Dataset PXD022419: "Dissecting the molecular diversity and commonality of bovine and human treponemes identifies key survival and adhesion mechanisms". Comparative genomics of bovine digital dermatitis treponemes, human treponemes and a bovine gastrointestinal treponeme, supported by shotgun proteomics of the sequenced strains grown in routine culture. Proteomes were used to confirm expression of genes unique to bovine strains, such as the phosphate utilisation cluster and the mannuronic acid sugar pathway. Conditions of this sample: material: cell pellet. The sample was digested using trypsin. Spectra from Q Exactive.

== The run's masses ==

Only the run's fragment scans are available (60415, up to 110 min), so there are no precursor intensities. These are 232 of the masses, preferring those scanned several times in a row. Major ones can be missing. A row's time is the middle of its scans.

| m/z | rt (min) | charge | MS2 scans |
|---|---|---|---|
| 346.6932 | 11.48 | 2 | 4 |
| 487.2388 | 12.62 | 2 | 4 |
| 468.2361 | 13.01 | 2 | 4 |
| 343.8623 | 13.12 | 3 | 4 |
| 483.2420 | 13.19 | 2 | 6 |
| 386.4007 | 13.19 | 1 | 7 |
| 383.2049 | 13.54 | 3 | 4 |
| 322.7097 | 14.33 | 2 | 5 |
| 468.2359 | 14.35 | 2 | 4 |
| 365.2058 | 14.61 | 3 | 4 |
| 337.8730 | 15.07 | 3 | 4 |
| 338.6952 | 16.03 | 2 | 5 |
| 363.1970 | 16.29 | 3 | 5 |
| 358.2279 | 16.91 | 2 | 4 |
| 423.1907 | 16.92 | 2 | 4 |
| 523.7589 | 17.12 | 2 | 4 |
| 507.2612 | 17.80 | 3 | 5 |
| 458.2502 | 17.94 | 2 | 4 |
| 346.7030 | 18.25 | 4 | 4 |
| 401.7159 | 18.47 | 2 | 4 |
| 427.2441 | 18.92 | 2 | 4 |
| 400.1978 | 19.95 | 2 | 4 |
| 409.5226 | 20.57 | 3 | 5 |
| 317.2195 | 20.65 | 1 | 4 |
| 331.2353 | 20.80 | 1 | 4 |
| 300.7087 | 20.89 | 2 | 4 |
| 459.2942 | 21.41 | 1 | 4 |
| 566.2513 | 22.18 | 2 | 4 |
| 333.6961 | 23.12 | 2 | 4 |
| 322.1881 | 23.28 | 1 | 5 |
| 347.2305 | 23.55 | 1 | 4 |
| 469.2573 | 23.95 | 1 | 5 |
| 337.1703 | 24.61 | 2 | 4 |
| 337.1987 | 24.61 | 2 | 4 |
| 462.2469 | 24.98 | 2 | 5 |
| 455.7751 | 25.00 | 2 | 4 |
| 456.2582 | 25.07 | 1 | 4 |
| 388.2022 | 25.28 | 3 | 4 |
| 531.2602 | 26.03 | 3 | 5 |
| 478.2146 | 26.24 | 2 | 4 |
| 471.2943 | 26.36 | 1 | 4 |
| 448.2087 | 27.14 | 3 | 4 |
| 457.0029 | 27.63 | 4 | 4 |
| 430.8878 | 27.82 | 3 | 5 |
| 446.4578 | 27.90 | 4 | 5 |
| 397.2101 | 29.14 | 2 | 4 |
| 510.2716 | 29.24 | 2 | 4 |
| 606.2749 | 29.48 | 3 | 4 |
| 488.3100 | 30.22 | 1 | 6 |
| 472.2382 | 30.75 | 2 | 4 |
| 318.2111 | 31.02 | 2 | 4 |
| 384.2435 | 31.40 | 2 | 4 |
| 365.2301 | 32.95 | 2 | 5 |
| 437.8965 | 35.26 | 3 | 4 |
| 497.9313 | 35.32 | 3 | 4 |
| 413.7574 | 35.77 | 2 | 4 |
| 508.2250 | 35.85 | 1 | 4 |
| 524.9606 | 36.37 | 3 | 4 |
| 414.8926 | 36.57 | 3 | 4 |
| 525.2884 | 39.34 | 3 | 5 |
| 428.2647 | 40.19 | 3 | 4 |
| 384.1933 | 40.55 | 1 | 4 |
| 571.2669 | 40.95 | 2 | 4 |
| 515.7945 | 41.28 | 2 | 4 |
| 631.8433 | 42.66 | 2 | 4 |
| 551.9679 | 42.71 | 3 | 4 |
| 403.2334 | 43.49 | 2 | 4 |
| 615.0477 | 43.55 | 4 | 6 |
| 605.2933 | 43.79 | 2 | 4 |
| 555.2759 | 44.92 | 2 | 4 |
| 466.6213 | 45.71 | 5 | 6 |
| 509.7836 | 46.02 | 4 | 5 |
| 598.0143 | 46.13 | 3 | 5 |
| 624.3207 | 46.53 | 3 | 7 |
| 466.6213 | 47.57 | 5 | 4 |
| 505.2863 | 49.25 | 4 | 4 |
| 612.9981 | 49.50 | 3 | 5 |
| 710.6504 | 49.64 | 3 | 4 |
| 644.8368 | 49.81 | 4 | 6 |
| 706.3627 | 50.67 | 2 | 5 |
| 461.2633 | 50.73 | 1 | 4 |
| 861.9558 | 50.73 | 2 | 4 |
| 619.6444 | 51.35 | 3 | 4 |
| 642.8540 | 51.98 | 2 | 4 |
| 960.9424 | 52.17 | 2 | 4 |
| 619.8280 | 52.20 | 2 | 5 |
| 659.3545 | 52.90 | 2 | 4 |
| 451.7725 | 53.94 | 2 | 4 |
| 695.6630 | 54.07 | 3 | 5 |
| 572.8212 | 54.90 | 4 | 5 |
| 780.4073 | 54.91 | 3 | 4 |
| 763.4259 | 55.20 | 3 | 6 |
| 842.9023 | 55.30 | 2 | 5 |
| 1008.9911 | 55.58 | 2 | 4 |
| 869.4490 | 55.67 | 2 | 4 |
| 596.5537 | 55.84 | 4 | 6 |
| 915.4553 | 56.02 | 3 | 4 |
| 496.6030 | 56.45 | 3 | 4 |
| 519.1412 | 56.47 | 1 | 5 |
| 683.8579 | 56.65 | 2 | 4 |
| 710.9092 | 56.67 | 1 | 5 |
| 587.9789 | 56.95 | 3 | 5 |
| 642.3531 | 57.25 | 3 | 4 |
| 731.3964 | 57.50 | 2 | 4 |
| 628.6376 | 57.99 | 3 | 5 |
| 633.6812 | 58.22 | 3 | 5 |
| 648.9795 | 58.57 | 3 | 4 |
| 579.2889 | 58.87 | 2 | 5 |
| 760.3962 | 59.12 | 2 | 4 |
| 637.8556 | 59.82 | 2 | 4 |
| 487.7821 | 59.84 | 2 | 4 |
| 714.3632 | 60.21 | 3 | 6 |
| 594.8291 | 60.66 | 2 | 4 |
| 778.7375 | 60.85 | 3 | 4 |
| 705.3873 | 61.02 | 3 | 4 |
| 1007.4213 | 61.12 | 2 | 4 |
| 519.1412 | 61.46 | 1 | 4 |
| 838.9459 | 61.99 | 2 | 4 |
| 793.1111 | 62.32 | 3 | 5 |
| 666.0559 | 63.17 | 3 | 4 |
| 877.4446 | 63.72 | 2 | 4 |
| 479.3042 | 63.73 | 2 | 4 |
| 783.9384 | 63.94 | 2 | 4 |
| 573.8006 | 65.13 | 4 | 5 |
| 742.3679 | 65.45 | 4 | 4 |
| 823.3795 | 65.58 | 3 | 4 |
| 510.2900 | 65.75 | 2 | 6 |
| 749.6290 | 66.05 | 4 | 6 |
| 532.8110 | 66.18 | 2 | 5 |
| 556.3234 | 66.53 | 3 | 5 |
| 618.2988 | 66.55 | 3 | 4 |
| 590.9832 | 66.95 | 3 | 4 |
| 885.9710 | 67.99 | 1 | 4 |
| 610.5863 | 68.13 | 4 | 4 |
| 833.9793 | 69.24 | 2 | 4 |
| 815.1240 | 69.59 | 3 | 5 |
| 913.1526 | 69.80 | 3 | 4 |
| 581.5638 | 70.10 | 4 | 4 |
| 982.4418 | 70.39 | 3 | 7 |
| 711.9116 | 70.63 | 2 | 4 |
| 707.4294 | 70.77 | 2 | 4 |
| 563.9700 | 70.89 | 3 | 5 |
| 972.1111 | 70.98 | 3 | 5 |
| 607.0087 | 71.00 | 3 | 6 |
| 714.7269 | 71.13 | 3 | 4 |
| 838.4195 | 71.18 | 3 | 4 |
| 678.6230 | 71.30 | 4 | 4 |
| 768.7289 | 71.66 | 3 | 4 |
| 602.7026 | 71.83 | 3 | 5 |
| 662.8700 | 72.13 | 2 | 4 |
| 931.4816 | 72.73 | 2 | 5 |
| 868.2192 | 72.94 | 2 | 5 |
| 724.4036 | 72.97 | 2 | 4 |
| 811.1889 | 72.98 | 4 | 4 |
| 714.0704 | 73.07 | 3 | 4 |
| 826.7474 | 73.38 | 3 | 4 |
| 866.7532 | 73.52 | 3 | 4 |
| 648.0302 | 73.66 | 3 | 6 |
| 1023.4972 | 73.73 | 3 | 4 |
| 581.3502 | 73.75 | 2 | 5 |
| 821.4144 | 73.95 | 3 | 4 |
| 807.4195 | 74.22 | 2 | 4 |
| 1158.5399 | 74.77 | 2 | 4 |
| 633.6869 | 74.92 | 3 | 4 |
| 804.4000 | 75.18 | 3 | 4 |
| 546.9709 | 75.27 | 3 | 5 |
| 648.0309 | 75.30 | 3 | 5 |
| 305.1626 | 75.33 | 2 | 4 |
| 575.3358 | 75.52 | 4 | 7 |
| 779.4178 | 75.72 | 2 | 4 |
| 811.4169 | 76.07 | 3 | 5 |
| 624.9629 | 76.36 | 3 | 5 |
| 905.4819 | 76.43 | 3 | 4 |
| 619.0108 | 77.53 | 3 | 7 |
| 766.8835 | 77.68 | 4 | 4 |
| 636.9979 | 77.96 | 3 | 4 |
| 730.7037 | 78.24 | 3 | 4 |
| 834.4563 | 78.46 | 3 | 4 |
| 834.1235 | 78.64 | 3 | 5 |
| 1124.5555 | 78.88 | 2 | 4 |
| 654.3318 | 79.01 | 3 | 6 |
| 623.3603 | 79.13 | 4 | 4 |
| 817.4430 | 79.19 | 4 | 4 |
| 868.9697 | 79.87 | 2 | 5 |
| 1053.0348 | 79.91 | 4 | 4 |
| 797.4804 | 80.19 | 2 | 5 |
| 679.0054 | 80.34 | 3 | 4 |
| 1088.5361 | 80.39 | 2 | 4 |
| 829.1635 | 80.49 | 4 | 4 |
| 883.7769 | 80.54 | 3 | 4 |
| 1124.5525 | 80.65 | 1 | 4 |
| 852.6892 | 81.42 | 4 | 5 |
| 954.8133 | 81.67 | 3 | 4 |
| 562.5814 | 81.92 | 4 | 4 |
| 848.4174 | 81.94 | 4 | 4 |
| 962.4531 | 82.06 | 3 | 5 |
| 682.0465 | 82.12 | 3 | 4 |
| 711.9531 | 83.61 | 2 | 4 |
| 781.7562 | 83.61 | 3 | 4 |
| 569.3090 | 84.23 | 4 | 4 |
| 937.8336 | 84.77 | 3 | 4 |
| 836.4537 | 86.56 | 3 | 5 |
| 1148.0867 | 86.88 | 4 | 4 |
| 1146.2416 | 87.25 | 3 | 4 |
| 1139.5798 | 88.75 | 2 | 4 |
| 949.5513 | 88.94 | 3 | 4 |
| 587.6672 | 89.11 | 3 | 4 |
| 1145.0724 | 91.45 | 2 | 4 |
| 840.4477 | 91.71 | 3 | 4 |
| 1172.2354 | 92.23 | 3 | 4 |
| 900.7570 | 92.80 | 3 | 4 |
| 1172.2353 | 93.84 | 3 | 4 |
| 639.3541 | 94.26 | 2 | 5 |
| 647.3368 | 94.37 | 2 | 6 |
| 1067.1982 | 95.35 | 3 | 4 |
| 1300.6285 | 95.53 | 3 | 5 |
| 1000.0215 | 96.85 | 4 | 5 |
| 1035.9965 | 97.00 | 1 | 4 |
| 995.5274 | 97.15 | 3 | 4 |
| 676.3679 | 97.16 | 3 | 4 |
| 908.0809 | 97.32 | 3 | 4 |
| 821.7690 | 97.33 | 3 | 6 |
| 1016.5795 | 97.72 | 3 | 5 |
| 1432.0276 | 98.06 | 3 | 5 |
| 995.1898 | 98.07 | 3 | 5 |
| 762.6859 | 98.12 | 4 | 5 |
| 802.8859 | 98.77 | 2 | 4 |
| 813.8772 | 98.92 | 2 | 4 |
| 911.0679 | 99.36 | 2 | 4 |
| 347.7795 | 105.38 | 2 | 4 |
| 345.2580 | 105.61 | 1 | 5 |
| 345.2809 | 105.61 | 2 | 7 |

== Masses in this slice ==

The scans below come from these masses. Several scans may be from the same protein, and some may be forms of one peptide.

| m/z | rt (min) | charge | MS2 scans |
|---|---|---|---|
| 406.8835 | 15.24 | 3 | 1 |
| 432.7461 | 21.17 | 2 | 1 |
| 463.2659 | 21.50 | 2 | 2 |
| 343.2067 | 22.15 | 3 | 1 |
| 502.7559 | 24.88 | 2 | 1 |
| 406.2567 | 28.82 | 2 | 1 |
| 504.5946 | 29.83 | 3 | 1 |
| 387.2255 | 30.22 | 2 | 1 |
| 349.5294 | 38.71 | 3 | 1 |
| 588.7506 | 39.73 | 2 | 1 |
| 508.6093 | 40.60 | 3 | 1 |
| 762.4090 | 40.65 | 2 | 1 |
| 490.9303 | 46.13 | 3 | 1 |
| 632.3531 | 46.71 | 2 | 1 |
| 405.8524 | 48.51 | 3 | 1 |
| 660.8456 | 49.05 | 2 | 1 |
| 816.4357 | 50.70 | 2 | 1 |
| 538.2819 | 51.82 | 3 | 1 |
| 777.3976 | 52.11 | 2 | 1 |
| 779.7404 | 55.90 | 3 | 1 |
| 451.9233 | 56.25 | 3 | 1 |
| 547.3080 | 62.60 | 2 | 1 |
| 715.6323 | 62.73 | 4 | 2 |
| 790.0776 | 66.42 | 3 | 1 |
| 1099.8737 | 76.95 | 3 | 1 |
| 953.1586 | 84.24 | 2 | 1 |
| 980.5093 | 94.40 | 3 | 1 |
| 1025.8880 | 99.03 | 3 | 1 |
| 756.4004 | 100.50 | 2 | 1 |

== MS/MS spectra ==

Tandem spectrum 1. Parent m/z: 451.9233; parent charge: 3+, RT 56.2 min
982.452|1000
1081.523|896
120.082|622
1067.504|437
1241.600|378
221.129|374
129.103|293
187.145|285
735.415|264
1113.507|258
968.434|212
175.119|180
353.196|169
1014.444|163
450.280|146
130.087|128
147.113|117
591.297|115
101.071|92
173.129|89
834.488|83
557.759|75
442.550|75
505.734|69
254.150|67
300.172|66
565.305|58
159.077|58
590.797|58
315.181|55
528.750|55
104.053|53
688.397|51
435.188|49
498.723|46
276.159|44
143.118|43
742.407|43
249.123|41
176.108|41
Likeliest peptide: TFASIVGLDFKR
Assignment confidence: 99%
Ions assigned:
m/z 175.119: y1
m/z 450.280: y3
m/z 565.305: y4
m/z 735.415: y6
m/z 834.488: y7
m/z 249.123: b2
m/z 221.129: a2
m/z 120.082: imm. F

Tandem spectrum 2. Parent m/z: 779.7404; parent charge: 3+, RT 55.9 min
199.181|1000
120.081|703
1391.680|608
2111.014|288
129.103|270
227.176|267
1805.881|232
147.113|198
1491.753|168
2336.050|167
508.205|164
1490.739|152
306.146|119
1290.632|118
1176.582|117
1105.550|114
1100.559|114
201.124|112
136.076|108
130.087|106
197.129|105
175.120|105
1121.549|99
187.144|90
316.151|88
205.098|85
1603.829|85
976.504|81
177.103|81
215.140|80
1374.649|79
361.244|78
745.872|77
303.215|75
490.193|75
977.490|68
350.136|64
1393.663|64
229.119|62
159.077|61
Likeliest peptide: IITGFSDIVTNAESERQDTIK
Assignment confidence: 99%
Ions assigned:
m/z 147.113: y1
m/z 361.244: y3
m/z 976.504: y8
m/z 1105.550: y9
m/z 1176.582: y10
m/z 1290.632: y11
m/z 1391.680: y12
m/z 1490.739: y13
m/z 745.872: y13++
m/z 1603.829: y14
m/z 1805.881: y16
m/z 2111.014: y19
m/z 227.176: b2
m/z 129.103: y1-H2O
m/z 130.087: y1-NH3
m/z 1374.649: y12-NH3
m/z 199.181: a2
m/z 159.077: int. TG
m/z 177.103: int. GF-CO
m/z 187.144: int. IT-CO
m/z 197.129: int. IT-H2O
m/z 201.124: int. VT
m/z 205.098: int. GF
m/z 215.140: int. IT
m/z 229.119: int. DI
m/z 306.146: int. TGF
m/z 316.151: int. SDI
m/z 350.136: int. FSD
m/z 120.081: imm. F
m/z 1491.753: y13 M+1

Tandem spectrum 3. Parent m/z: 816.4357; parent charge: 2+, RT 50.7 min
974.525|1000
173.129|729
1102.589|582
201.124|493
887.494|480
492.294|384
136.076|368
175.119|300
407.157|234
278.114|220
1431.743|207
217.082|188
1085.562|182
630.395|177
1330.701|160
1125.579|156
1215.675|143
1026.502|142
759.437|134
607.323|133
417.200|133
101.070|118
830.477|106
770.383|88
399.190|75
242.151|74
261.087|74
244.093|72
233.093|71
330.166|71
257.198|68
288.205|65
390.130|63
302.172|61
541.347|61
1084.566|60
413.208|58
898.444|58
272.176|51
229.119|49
Likeliest peptide: TVTDLQSGAESAALLR
Assignment confidence: 99%
Ions assigned:
m/z 175.119: y1
m/z 288.205: y2
m/z 630.395: y6
m/z 759.437: y7
m/z 830.477: y8
m/z 887.494: y9
m/z 974.525: y10
m/z 1102.589: y11
m/z 1215.675: y12
m/z 1330.701: y13
m/z 1431.743: y14
m/z 201.124: b2
m/z 302.172: b3
m/z 417.200: b4
m/z 1085.562: y11-NH3
m/z 399.190: b4-H2O
m/z 173.129: a2
m/z 217.082: int. TD
m/z 229.119: int. DL
m/z 242.151: int. LQ
m/z 330.166: int. TDL
m/z 101.070: imm. Q

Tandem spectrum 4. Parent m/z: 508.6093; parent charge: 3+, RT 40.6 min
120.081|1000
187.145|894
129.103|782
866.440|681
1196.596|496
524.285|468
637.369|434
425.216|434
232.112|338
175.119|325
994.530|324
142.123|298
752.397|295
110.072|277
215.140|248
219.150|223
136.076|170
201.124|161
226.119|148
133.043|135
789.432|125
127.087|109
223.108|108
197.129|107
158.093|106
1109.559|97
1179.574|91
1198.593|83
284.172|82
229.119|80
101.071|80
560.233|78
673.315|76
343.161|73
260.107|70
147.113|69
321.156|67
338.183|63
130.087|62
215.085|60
Likeliest peptide: ITISDKNDLVSYR
Assignment confidence: 99%
Ions assigned:
m/z 175.119: y1
m/z 338.183: y2
m/z 425.216: y3
m/z 524.285: y4
m/z 637.369: y5
m/z 752.397: y6
m/z 866.440: y7
m/z 994.530: y8
m/z 1109.559: y9
m/z 1196.596: y10
m/z 215.140: b2
m/z 158.093: y1-NH3
m/z 321.156: y2-NH3
m/z 1179.574: y10-NH3
m/z 197.129: b2-H2O
m/z 187.145: a2
m/z 201.124: int. IS
m/z 229.119: int. DL
m/z 343.161: int. NDL
m/z 136.076: imm. Y

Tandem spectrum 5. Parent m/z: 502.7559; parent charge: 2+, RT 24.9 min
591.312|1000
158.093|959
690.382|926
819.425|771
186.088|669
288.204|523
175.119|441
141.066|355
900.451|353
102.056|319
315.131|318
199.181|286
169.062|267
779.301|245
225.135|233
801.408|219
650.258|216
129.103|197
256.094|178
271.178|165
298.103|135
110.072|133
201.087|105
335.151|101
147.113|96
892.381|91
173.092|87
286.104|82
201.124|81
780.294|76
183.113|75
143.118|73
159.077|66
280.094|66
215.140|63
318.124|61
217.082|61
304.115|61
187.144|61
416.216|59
Likeliest peptide: NAEVSSELR
Assignment confidence: 99%
Ions assigned:
m/z 175.119: y1
m/z 288.204: y2
m/z 591.312: y5
m/z 690.382: y6
m/z 819.425: y7
m/z 186.088: b2
m/z 315.131: b3
m/z 271.178: y2-NH3
m/z 801.408: y7-H2O
m/z 169.062: b2-NH3
m/z 298.103: b3-NH3
m/z 158.093: a2
m/z 173.092: int. AE-CO
m/z 201.087: int. AE
m/z 217.082: int. SE
m/z 286.104: int. SSE-H2O
m/z 304.115: int. SSE
m/z 102.056: imm. E

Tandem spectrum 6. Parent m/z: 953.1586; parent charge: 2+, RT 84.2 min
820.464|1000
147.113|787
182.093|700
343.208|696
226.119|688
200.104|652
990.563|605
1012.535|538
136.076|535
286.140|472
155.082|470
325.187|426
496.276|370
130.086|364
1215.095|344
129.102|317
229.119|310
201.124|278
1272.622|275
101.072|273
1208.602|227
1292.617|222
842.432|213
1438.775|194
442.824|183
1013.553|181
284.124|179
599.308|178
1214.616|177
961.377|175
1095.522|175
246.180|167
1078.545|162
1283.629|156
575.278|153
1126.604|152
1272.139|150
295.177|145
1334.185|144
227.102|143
Likeliest peptide: not identified

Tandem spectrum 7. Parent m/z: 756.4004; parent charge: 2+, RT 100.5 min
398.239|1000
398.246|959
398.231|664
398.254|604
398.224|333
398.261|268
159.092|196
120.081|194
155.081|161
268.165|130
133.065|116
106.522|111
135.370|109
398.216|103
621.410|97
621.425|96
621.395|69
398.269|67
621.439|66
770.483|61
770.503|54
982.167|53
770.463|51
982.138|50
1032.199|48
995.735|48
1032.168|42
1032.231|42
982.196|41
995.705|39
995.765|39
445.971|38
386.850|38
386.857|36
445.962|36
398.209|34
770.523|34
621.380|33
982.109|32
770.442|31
Likeliest peptide: unknown

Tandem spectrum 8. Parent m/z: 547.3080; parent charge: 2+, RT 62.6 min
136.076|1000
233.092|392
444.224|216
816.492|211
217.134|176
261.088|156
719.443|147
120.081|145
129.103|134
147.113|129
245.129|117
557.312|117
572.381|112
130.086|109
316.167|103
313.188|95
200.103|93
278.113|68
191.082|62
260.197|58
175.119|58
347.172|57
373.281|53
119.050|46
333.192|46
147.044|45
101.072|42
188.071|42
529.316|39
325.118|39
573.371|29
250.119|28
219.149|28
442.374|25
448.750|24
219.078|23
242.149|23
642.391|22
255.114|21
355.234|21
Likeliest peptide: YNPFAQLLK
Assignment confidence: 99%
Ions assigned:
m/z 147.113: y1
m/z 260.197: y2
m/z 373.281: y3
m/z 572.381: y5
m/z 719.443: y6
m/z 816.492: y7
m/z 278.113: b2
m/z 129.103: y1-H2O
m/z 130.086: y1-NH3
m/z 261.088: b2-NH3
m/z 250.119: a2
m/z 347.172: a3
m/z 200.103: int. AQ
m/z 217.134: int. PF-CO
m/z 242.149: int. QL
m/z 245.129: int. PF
m/z 313.188: int. AQL
m/z 316.167: int. PFA
m/z 355.234: int. QLL
m/z 444.224: int. PFAQ
m/z 557.312: int. PFAQL
m/z 101.072: imm. Q
m/z 120.081: imm. F
m/z 136.076: imm. Y

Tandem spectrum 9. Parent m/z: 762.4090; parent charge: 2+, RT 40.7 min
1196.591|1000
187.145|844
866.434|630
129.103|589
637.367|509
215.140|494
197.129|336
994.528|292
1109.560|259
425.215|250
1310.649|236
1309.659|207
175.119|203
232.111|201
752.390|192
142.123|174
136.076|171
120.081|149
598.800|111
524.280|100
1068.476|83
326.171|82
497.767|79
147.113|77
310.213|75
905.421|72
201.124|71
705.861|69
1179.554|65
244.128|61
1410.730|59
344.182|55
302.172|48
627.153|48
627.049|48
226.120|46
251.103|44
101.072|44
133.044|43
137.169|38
Same neutral mass as scan 4, in a different charge state and at about the same time. Recurring here: that scan's y3, y4, y5, y6, y7, y8, y9 and y10.
Likeliest peptide: ITISDKNDLVSYR
Assignment confidence: 99%
Ions assigned:
m/z 175.119: y1
m/z 425.215: y3
m/z 524.280: y4
m/z 637.367: y5
m/z 752.390: y6
m/z 866.434: y7
m/z 994.528: y8
m/z 497.767: y8++
m/z 1109.560: y9
m/z 1196.591: y10
m/z 598.800: y10++
m/z 1309.659: y11
m/z 1410.730: y12
m/z 705.861: y12++
m/z 215.140: b2
m/z 1179.554: y10-NH3
m/z 197.129: b2-H2O
m/z 310.213: b3-H2O
m/z 187.145: a2
m/z 201.124: int. IS
m/z 244.128: int. DK
m/z 251.103: int. SY
m/z 302.172: int. TIS
m/z 136.076: imm. Y

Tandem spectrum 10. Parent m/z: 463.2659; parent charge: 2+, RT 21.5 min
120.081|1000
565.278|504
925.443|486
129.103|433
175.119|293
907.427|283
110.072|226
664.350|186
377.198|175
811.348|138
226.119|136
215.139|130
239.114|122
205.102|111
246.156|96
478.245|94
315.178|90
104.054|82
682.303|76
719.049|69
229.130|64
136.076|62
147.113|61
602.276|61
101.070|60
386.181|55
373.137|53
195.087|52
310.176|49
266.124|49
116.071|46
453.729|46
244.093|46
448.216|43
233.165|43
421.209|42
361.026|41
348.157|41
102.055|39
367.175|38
Likeliest peptide: no reliable match

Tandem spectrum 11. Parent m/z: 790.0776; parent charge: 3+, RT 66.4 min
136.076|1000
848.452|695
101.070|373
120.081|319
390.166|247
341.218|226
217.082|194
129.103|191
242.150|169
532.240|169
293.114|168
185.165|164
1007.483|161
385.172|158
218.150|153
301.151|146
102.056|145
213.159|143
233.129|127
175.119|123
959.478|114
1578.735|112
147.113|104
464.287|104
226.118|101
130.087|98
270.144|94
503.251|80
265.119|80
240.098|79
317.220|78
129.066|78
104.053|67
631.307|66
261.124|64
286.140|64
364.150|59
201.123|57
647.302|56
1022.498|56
Likeliest peptide: VLQIGSPYEIYEQPATDFVAK
Assignment confidence: 90%
Ions assigned:
m/z 147.113: y1
m/z 218.150: y2
m/z 317.220: y3
m/z 464.287: y4
m/z 848.452: y8
m/z 213.159: b2
m/z 341.218: b3
m/z 129.103: y1-H2O
m/z 130.087: y1-NH3
m/z 201.123: y2-NH3
m/z 959.478: y9-NH3
m/z 185.165: a2
m/z 217.082: int. TD
m/z 226.118: int. QP
m/z 233.129: int. PY-CO
m/z 242.150: int. LQ
m/z 261.124: int. PY
m/z 265.119: int. YE-CO
m/z 270.144: int. PAT
m/z 293.114: int. YE
m/z 364.150: int. TDF
m/z 385.172: int. PATD
m/z 390.166: int. PYE
m/z 503.251: int. PYEI
m/z 532.240: int. PATDF
m/z 631.307: int. PATDFV
m/z 101.070: imm. Q
m/z 102.056: imm. E
m/z 120.081: imm. F
m/z 136.076: imm. Y

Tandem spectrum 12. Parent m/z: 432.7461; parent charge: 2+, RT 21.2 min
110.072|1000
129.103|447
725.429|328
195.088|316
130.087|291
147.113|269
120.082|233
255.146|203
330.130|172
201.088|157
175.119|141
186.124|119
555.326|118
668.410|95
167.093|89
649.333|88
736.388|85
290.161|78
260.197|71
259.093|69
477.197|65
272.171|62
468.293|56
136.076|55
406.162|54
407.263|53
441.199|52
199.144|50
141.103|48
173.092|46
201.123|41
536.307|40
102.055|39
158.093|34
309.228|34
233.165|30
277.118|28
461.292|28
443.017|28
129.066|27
Likeliest peptide: KAEEFIK
Assignment confidence: 95%
Ions assigned:
m/z 147.113: y1
m/z 260.197: y2
m/z 407.263: y3
m/z 536.307: y4
m/z 736.388: y6
m/z 129.103: y1-H2O
m/z 130.087: y1-NH3
m/z 441.199: b4-NH3
m/z 330.130: int. AEE
m/z 406.162: int. EEF
m/z 477.197: int. AEEF
m/z 102.055: imm. E
m/z 120.082: imm. F
Likely also present: HGISPVPR, charge 2, m/z 431.75; its peaks: y1 175.119, b2 195.088, y2 272.171, y4 468.293, y5 555.326, y6 668.410, y7 725.429

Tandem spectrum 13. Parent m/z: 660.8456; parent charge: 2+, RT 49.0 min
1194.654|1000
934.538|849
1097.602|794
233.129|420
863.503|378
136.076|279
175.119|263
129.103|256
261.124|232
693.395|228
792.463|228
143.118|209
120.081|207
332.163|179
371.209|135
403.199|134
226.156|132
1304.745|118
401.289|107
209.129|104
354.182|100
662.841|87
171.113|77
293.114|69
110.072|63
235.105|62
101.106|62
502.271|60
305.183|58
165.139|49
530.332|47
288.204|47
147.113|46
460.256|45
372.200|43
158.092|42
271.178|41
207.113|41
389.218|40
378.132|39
Likeliest peptide: AVDDFIAANVSAK
Assignment confidence: 90%
Ions assigned:
m/z 147.113: y1
m/z 305.183: y3
m/z 171.113: b2
m/z 129.103: y1-H2O
m/z 143.118: a2
m/z 101.106: imm. K
m/z 120.081: imm. F

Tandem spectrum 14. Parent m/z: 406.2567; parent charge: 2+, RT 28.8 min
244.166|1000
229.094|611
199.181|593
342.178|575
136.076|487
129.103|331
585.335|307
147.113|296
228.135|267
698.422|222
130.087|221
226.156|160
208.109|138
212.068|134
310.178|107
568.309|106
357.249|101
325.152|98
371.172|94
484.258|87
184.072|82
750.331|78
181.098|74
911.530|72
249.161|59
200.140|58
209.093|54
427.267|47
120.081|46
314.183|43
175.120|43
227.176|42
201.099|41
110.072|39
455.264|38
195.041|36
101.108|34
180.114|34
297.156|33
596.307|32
Likeliest peptide: IINNLPK
Assignment confidence: 99%
Ions assigned:
m/z 147.113: y1
m/z 244.166: y2
m/z 357.249: y3
m/z 585.335: y5
m/z 698.422: y6
m/z 227.176: b2
m/z 455.264: b4
m/z 129.103: y1-H2O
m/z 130.087: y1-NH3
m/z 226.156: y2-H2O
m/z 568.309: y5-NH3
m/z 199.181: a2
m/z 427.267: a4
m/z 200.140: int. IN-CO
m/z 201.099: int. NN-CO
m/z 228.135: int. IN
m/z 229.094: int. NN
m/z 342.178: int. INN
m/z 101.108: imm. K

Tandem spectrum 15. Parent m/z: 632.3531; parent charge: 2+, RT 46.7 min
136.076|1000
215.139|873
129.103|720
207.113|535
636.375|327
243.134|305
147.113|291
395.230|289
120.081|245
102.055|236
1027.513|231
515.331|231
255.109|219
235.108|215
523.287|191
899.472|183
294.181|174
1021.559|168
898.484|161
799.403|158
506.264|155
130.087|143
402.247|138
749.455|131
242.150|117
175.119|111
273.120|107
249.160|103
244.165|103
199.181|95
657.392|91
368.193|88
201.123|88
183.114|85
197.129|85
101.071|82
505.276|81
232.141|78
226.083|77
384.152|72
Likeliest peptide: LENGTIIQTFK
Assignment confidence: 99%
Ions assigned:
m/z 147.113: y1
m/z 294.181: y2
m/z 395.230: y3
m/z 523.287: y4
m/z 636.375: y5
m/z 749.455: y6
m/z 1021.559: y9
m/z 243.134: b2
m/z 129.103: y1-H2O
m/z 130.087: y1-NH3
m/z 505.276: y4-H2O
m/z 506.264: y4-NH3
m/z 215.139: a2
m/z 255.109: int. NGT-H2O
m/z 273.120: int. NGT
m/z 101.071: imm. Q
m/z 102.055: imm. E
m/z 120.081: imm. F

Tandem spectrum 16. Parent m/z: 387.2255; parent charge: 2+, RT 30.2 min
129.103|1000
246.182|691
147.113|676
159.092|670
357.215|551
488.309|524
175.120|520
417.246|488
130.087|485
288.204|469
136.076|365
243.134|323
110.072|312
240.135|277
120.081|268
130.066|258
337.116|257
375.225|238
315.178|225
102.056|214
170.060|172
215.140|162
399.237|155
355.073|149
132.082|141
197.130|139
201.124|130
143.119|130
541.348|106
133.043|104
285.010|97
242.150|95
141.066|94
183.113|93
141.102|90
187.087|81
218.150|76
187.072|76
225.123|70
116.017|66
Likeliest peptide: EGVLEVK
Assignment confidence: 99%
Ions assigned:
m/z 147.113: y1
m/z 246.182: y2
m/z 375.225: y3
m/z 488.309: y4
m/z 187.072: b2
m/z 129.103: y1-H2O
m/z 130.087: y1-NH3
m/z 357.215: y3-H2O
m/z 102.056: a1

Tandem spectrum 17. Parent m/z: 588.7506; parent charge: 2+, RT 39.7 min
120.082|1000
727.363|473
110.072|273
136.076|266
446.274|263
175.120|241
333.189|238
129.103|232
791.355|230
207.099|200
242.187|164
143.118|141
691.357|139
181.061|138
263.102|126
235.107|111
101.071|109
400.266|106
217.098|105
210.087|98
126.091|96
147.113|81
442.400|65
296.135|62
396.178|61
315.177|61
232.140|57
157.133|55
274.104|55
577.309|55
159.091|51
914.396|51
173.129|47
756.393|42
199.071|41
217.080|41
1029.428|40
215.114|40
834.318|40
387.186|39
Likeliest peptide: FDMSEYQEK
Assignment confidence: 90%
Ions assigned:
m/z 147.113: y1
m/z 914.396: y7
m/z 1029.428: y8
m/z 263.102: b2
m/z 129.103: y1-H2O
m/z 387.186: y3-NH3
m/z 235.107: a2
m/z 101.071: imm. Q
m/z 120.082: imm. F
m/z 136.076: imm. Y

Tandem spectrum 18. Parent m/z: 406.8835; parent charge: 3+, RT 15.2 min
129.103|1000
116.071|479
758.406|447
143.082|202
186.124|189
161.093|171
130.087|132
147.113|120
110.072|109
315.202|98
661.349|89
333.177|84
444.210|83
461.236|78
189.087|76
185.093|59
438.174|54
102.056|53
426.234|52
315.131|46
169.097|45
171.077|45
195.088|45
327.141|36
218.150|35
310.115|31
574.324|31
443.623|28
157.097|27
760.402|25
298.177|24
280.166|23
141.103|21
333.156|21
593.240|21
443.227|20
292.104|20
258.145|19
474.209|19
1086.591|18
Likeliest peptide: STSGKPSIQGEK
Assignment confidence: 99%
Ions assigned:
m/z 147.113: y1
m/z 333.177: y3
m/z 574.324: y5
m/z 661.349: y6
m/z 189.087: b2
m/z 461.236: b5
m/z 758.406: b8
m/z 129.103: y1-H2O
m/z 130.087: y1-NH3
m/z 258.145: y2-H2O
m/z 171.077: b2-H2O
m/z 315.131: b4-H2O
m/z 443.227: b5-H2O
m/z 444.210: b5-NH3
m/z 161.093: a2
m/z 280.166: int. PSI-H2O
m/z 298.177: int. PSI
m/z 426.234: int. PSIQ
m/z 102.056: imm. E

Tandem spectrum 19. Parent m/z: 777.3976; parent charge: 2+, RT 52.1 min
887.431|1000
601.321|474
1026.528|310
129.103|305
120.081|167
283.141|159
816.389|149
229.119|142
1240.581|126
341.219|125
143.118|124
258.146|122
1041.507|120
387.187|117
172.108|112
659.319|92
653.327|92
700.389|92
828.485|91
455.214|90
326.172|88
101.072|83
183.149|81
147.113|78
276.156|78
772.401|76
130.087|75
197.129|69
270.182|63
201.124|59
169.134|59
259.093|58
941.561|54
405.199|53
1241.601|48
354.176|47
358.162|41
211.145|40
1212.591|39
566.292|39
Likeliest peptide: GIVEEPIYSGFQSK
Assignment confidence: 90%
Ions assigned:
m/z 147.113: y1
m/z 566.292: y5
m/z 653.327: y6
m/z 816.389: y7
m/z 1026.528: y9
m/z 270.182: b3
m/z 129.103: y1-H2O
m/z 130.087: y1-NH3
m/z 143.118: a2
m/z 358.162: int. VEE
m/z 455.214: int. VEEP
m/z 101.072: imm. Q
m/z 120.081: imm. F
Likely also present: MIREEIDPGQAFIKVPVEEK, charge 3, m/z 776.75; its peaks: y2 276.156, y3 405.199, y5 601.321, b5 659.319, y6 700.389, b6 772.401, y7 828.485, b7 887.431, b9 1041.507

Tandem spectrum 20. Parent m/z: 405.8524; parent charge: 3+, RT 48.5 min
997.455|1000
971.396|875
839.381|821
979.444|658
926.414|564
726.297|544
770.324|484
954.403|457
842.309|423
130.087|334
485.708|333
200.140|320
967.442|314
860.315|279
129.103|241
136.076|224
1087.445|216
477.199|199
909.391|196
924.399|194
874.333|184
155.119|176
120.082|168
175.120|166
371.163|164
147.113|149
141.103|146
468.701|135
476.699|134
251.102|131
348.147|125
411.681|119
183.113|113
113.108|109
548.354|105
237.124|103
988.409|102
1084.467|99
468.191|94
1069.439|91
Likeliest peptide: no reliable match

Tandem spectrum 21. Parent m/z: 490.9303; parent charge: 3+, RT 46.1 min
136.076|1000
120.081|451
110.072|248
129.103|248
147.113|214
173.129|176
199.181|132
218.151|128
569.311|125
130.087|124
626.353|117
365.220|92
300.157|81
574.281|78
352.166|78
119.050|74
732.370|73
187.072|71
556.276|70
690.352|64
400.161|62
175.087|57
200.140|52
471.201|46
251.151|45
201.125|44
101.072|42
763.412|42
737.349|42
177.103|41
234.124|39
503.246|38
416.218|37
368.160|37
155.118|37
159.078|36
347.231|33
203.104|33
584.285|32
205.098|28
Likeliest peptide: DFHALQNANISIK
Assignment confidence: 90%
Ions assigned:
m/z 147.113: y1
m/z 347.231: y3
m/z 400.161: b3
m/z 471.201: b4
m/z 584.285: b5
m/z 129.103: y1-H2O
m/z 130.087: y1-NH3
m/z 101.072: imm. Q
m/z 110.072: imm. H
m/z 120.081: imm. F
Likely also present: KSASEAYYGFFAK, charge 3, m/z 490.24; its peaks: y2 218.151, y3 365.220, b5 503.246, y5 569.311, b6 574.281, y6 732.370, b7 737.349

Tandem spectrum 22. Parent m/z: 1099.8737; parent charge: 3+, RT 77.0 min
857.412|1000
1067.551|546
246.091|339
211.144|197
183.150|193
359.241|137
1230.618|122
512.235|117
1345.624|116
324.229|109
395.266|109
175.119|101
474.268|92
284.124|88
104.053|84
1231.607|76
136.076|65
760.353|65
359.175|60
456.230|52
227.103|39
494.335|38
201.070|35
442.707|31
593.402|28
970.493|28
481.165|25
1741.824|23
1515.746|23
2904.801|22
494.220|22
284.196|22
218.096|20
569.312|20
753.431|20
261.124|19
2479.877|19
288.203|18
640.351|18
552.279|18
Likeliest peptide: unassigned
Part of the spectrum fits: MNIPIIAVVDTNC[Carbamidomethyl]NPEGIDYPIPGNDDAIR, charge 3, m/z 1099.54; its peaks: y1 175.119, b2 246.091, y2 288.203, b3 359.175, y3 359.241, b4 456.230, y4 474.268, b5 569.312, b7 753.431, y7 760.353, y8 857.412, y9 970.493, y10 1067.551, y11 1230.618, y14 1515.746

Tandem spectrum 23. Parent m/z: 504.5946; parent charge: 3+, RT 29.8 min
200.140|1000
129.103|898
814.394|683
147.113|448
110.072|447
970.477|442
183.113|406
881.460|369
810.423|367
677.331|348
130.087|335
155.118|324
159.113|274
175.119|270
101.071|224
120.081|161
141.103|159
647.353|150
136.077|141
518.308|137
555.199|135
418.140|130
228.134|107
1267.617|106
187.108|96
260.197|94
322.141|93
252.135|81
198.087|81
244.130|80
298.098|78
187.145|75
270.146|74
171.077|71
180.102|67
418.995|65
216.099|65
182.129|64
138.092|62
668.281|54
Likeliest peptide: NLQSVGVHC[Carbamidomethyl]EQIK
Assignment confidence: 99%
Ions assigned:
m/z 147.113: y1
m/z 260.197: y2
m/z 677.331: y5
m/z 814.394: y6
m/z 970.477: y8
m/z 228.134: b2
m/z 129.103: y1-H2O
m/z 130.087: y1-NH3
m/z 1267.617: y11-NH3
m/z 200.140: a2
m/z 159.113: int. SV-CO
m/z 187.108: int. SV
m/z 198.087: int. QS-H2O
m/z 216.099: int. QS
m/z 244.130: int. SVG
m/z 298.098: int. HC[Carbamidomethyl]
m/z 418.140: int. C[Carbamidomethyl]EQ
m/z 555.199: int. HC[Carbamidomethyl]EQ
m/z 101.071: imm. Q
m/z 110.072: imm. H

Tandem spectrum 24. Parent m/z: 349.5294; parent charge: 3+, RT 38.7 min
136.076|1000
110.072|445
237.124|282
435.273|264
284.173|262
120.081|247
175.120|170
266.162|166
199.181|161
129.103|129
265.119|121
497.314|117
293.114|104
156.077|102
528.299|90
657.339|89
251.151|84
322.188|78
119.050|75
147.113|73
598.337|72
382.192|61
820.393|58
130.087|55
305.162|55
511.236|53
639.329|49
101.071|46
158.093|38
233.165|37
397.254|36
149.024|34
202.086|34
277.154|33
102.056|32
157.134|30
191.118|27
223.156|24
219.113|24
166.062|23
Likeliest peptide: IIYEMLHK
Assignment confidence: 99%
Ions assigned:
m/z 147.113: y1
m/z 284.173: y2
m/z 397.254: y3
m/z 528.299: y4
m/z 657.339: y5
m/z 820.393: y6
m/z 129.103: y1-H2O
m/z 130.087: y1-NH3
m/z 266.162: y2-H2O
m/z 639.329: y5-H2O
m/z 199.181: a2
m/z 223.156: int. LH-CO
m/z 251.151: int. LH
m/z 265.119: int. YE-CO
m/z 277.154: int. IY
m/z 293.114: int. YE
m/z 382.192: int. MLH
m/z 511.236: int. EMLH
m/z 102.056: imm. E
m/z 110.072: imm. H
m/z 136.076: imm. Y

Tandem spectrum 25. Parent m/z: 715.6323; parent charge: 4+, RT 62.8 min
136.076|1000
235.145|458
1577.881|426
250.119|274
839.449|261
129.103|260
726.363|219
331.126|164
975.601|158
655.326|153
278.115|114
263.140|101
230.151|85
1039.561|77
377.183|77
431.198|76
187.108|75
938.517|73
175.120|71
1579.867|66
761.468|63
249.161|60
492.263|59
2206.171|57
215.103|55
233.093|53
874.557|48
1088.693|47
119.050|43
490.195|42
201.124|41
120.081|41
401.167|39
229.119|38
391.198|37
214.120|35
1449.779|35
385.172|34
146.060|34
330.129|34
Likeliest peptide: YVNYIDVDATKPYNDITLFRPITK
Assignment confidence: 90%
Ions assigned:
m/z 761.468: y6
m/z 874.557: y7
m/z 975.601: y8
m/z 1088.693: y9
m/z 1577.881: y13
m/z 263.140: b2
m/z 377.183: b3
m/z 129.103: y1-H2O
m/z 230.151: y2-H2O
m/z 235.145: a2
m/z 187.108: int. DV-CO
m/z 201.124: int. ID-CO
m/z 214.120: int. VN
m/z 215.103: int. DV
m/z 229.119: int. ID
m/z 250.119: int. NY-CO
m/z 278.115: int. NY
m/z 330.129: int. DVD
m/z 391.198: int. NYI
m/z 401.167: int. DVDA
m/z 490.195: int. PYND
m/z 120.081: imm. F
m/z 136.076: imm. Y
Likely also present: TNDVAGDGTTTATVLAYSMVR, charge 3, m/z 715.02; its peaks: y1 175.120, b3 331.126, y4 492.263, y5 655.326, y6 726.363, y7 839.449, y8 938.517, y9 1039.561

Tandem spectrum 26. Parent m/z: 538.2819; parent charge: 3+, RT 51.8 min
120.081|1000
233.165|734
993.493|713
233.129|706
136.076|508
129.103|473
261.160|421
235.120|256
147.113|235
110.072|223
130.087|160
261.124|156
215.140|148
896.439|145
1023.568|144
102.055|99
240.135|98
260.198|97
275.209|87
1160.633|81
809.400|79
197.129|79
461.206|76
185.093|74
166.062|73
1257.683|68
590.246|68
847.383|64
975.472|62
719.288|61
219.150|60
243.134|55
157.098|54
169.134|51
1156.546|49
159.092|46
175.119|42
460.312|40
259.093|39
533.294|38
Likeliest peptide: LFVPYPSFEEEKK
Assignment confidence: 99%
Ions assigned:
m/z 147.113: y1
m/z 275.209: y2
m/z 533.294: y4
m/z 809.400: y6
m/z 896.439: y7
m/z 993.493: y8
m/z 1156.546: y9
m/z 261.160: b2
m/z 129.103: y1-H2O
m/z 130.087: y1-NH3
m/z 975.472: y8-H2O
m/z 233.165: a2
m/z 157.098: int. PS-CO
m/z 169.134: int. VP-CO
m/z 185.093: int. PS
m/z 197.129: int. VP
m/z 233.129: int. PY-CO
m/z 259.093: int. EE
m/z 261.124: int. PY
m/z 461.206: int. PSFE
m/z 590.246: int. PSFEE
m/z 719.288: int. PSFEEE
m/z 102.055: imm. E
m/z 120.081: imm. F
m/z 136.076: imm. Y
Likely also present: IEDPHSAELYSLIK, charge 3, m/z 538.95; its peaks: b2 243.134, y2 260.198, y4 460.312, y9 1023.568, y10 1160.633, y11 1257.683

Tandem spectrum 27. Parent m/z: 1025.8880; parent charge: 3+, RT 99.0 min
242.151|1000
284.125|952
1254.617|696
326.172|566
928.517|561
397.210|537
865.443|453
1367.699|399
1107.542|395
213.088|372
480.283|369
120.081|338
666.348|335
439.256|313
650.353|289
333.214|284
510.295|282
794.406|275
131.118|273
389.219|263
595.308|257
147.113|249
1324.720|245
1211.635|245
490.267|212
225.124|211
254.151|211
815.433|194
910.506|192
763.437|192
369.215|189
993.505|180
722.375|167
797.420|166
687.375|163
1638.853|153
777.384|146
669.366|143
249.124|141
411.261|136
Likeliest peptide: IQFTPDLLPADLIGTLIFNQAQADFSVK
Assignment confidence: 99%
Ions assigned:
m/z 147.113: y1
m/z 333.214: y3
m/z 480.283: y4
m/z 595.308: y5
m/z 666.348: y6
m/z 794.406: y7
m/z 865.443: y8
m/z 993.505: y9
m/z 1107.542: y10
m/z 1254.617: y11
m/z 1367.699: y12
m/z 1638.853: y15
m/z 242.151: b2
m/z 389.219: b3
m/z 490.267: b4
m/z 815.433: b7
m/z 928.517: b8
m/z 1211.635: b11
m/z 1324.720: b12
m/z 777.384: y7-NH3
m/z 225.124: b2-NH3
m/z 797.420: b7-H2O
m/z 910.506: b8-H2O
m/z 213.088: int. PD
m/z 249.124: int. FT
m/z 284.125: int. PAD
m/z 326.172: int. PDL
m/z 397.210: int. LPAD
m/z 439.256: int. PDLL
m/z 510.295: int. PADLI
m/z 120.081: imm. F

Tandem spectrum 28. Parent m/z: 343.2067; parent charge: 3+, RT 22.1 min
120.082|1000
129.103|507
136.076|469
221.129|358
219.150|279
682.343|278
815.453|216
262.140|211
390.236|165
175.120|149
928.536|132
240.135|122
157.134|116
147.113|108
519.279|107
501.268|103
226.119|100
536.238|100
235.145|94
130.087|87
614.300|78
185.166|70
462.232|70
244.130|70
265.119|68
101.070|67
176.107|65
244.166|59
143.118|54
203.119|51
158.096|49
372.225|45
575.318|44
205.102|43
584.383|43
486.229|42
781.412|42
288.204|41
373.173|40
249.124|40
Likeliest peptide: VLAINRGER
Assignment confidence: 90%
Ions assigned:
m/z 175.120: y1
m/z 815.453: y7
m/z 928.536: y8
m/z 614.300: y5-NH3
m/z 185.166: a2
Likely also present: TFVYEKDK, charge 3, m/z 343.85; its peaks: y1 147.113, b2 249.124, y2 262.140, y3 390.236, y4 519.279, y5 682.343, y6 781.412

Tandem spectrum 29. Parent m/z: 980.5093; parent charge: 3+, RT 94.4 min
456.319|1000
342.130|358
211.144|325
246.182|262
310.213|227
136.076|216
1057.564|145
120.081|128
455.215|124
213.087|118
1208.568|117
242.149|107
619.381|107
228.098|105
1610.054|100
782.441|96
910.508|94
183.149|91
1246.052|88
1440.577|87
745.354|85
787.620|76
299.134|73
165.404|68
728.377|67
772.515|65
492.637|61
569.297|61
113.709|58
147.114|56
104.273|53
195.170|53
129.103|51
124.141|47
Likeliest peptide: GTPDEILQTLASGTAALQDFGAYYPLVK
Assignment confidence: 90%
Ions assigned:
m/z 147.114: y1
m/z 246.182: y2
m/z 456.319: y4
m/z 619.381: y5
m/z 782.441: y6
m/z 910.508: y8
m/z 1057.564: y9
m/z 129.103: y1-H2O
m/z 183.149: int. PL-CO
m/z 211.144: int. PL
m/z 213.087: int. PD
m/z 242.149: int. LQ
m/z 310.213: int. PLV
m/z 342.130: int. PDE
m/z 455.215: int. PDEI
m/z 120.081: imm. F
m/z 136.076: imm. Y

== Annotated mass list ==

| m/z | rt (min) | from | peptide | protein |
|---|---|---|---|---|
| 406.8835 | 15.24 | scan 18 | STSGKPSIQGEK | RNA-binding transcriptional accessory protein (A0A0B7GXM5) |
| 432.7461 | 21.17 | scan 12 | KAEEFIK | RNA-binding transcriptional accessory protein (A0A0B7GXM5) |
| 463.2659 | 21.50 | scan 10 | unknown | - |
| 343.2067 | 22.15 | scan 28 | VLAINRGER | RNA-binding transcriptional accessory protein (A0A0B7GXM5) |
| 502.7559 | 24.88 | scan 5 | NAEVSSELR | RNA-binding transcriptional accessory protein (A0A0B7GXM5) |
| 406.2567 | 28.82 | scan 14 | IINNLPK | Lipoprotein (A0AAE6ITR1) |
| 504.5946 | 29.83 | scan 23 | NLQSVGVHC[Carbamidomethyl]EQIK | rbsK |
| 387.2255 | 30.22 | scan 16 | EGVLEVK | RNA-binding transcriptional accessory protein (A0A0B7GXM5) |
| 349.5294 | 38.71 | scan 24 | IIYEMLHK | RNA-binding transcriptional accessory protein (A0A0B7GXM5) |
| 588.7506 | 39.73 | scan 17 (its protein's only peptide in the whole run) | FDMSEYQEK | clpA (rests on one peptide) |
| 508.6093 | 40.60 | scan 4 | ITISDKNDLVSYR | Lipoprotein (A0AAE6ITR1) |
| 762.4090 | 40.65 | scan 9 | ITISDKNDLVSYR | Lipoprotein (A0AAE6ITR1) |
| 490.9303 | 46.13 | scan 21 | DFHALQNANISIK | potA |
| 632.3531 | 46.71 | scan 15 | LENGTIIQTFK | potA |
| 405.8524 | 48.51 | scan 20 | unknown | - |
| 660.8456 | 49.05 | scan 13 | AVDDFIAANVSAK | rbsK |
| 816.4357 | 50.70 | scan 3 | TVTDLQSGAESAALLR | rbsK |
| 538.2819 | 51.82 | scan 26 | LFVPYPSFEEEKK | AAA family ATPase (A0A0B7GT59) |
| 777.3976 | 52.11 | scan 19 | GIVEEPIYSGFQSK | potA |
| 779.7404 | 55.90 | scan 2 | IITGFSDIVTNAESERQDTIK | AAA family ATPase (A0A0B7GT59) |
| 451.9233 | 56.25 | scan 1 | TFASIVGLDFKR | AAA family ATPase (A0A0B7GT59) |
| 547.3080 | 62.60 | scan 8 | YNPFAQLLK | RNA-binding transcriptional accessory protein (A0A0B7GXM5) |
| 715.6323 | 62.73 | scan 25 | YVNYIDVDATKPYNDITLFRPITK | Lipoprotein (A0AAE6ITR1) |
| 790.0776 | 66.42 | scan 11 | VLQIGSPYEIYEQPATDFVAK | potA |
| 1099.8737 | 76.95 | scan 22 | unknown | - |
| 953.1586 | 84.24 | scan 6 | unknown | - |
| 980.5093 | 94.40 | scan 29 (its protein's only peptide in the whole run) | GTPDEILQTLASGTAALQDFGAYYPLVK | Uncharacterized protein (A0A0B7GXQ0) (rests on one peptide) |
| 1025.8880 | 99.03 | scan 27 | IQFTPDLLPADLIGTLIFNQAQADFSVK | AAA family ATPase (A0A0B7GT59) |
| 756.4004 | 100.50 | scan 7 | unknown | - |

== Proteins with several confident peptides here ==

- Scans 1, 2, 26 and 27: 4 peptides of AAA family ATPase (FUT82_11425, A0A0B7GT59, Treponema phagedenis). These scans cover residues 57-96 and 172-205 of its 330 residues.
- Scans 3, 13 and 23: 3 peptides of Ribokinase (rbsK, A0A0B7GQJ8, Treponema phagedenis). These scans cover residues 74-86, 196-211 and 298-310 of its 311 residues.
- Scans 4, 9, 14 and 25: 3 peptides of Lipoprotein (FUT82_08160, A0AAE6ITR1, Treponema phagedenis). These scans cover residues 85-104 and 133-156 of its 243 residues.
- Scans 5, 8, 12, 16, 18, 24 and 28: 7 peptides of RNA-binding transcriptional accessory protein (FUT82_00330, A0A0B7GXM5, Treponema phagedenis). These scans cover residues 153-159, 241-256, 579-595, 747-758 and 790-798 of its 800 residues.
- Scans 11, 15, 19 and 21: 4 peptides of Spermidine/putrescine import ATP-binding protein PotA (potA, A0AAF1DBD2, Treponema phagedenis). These scans cover residues 17-29, 214-234, 312-325 and 330-340 of its 375 residues.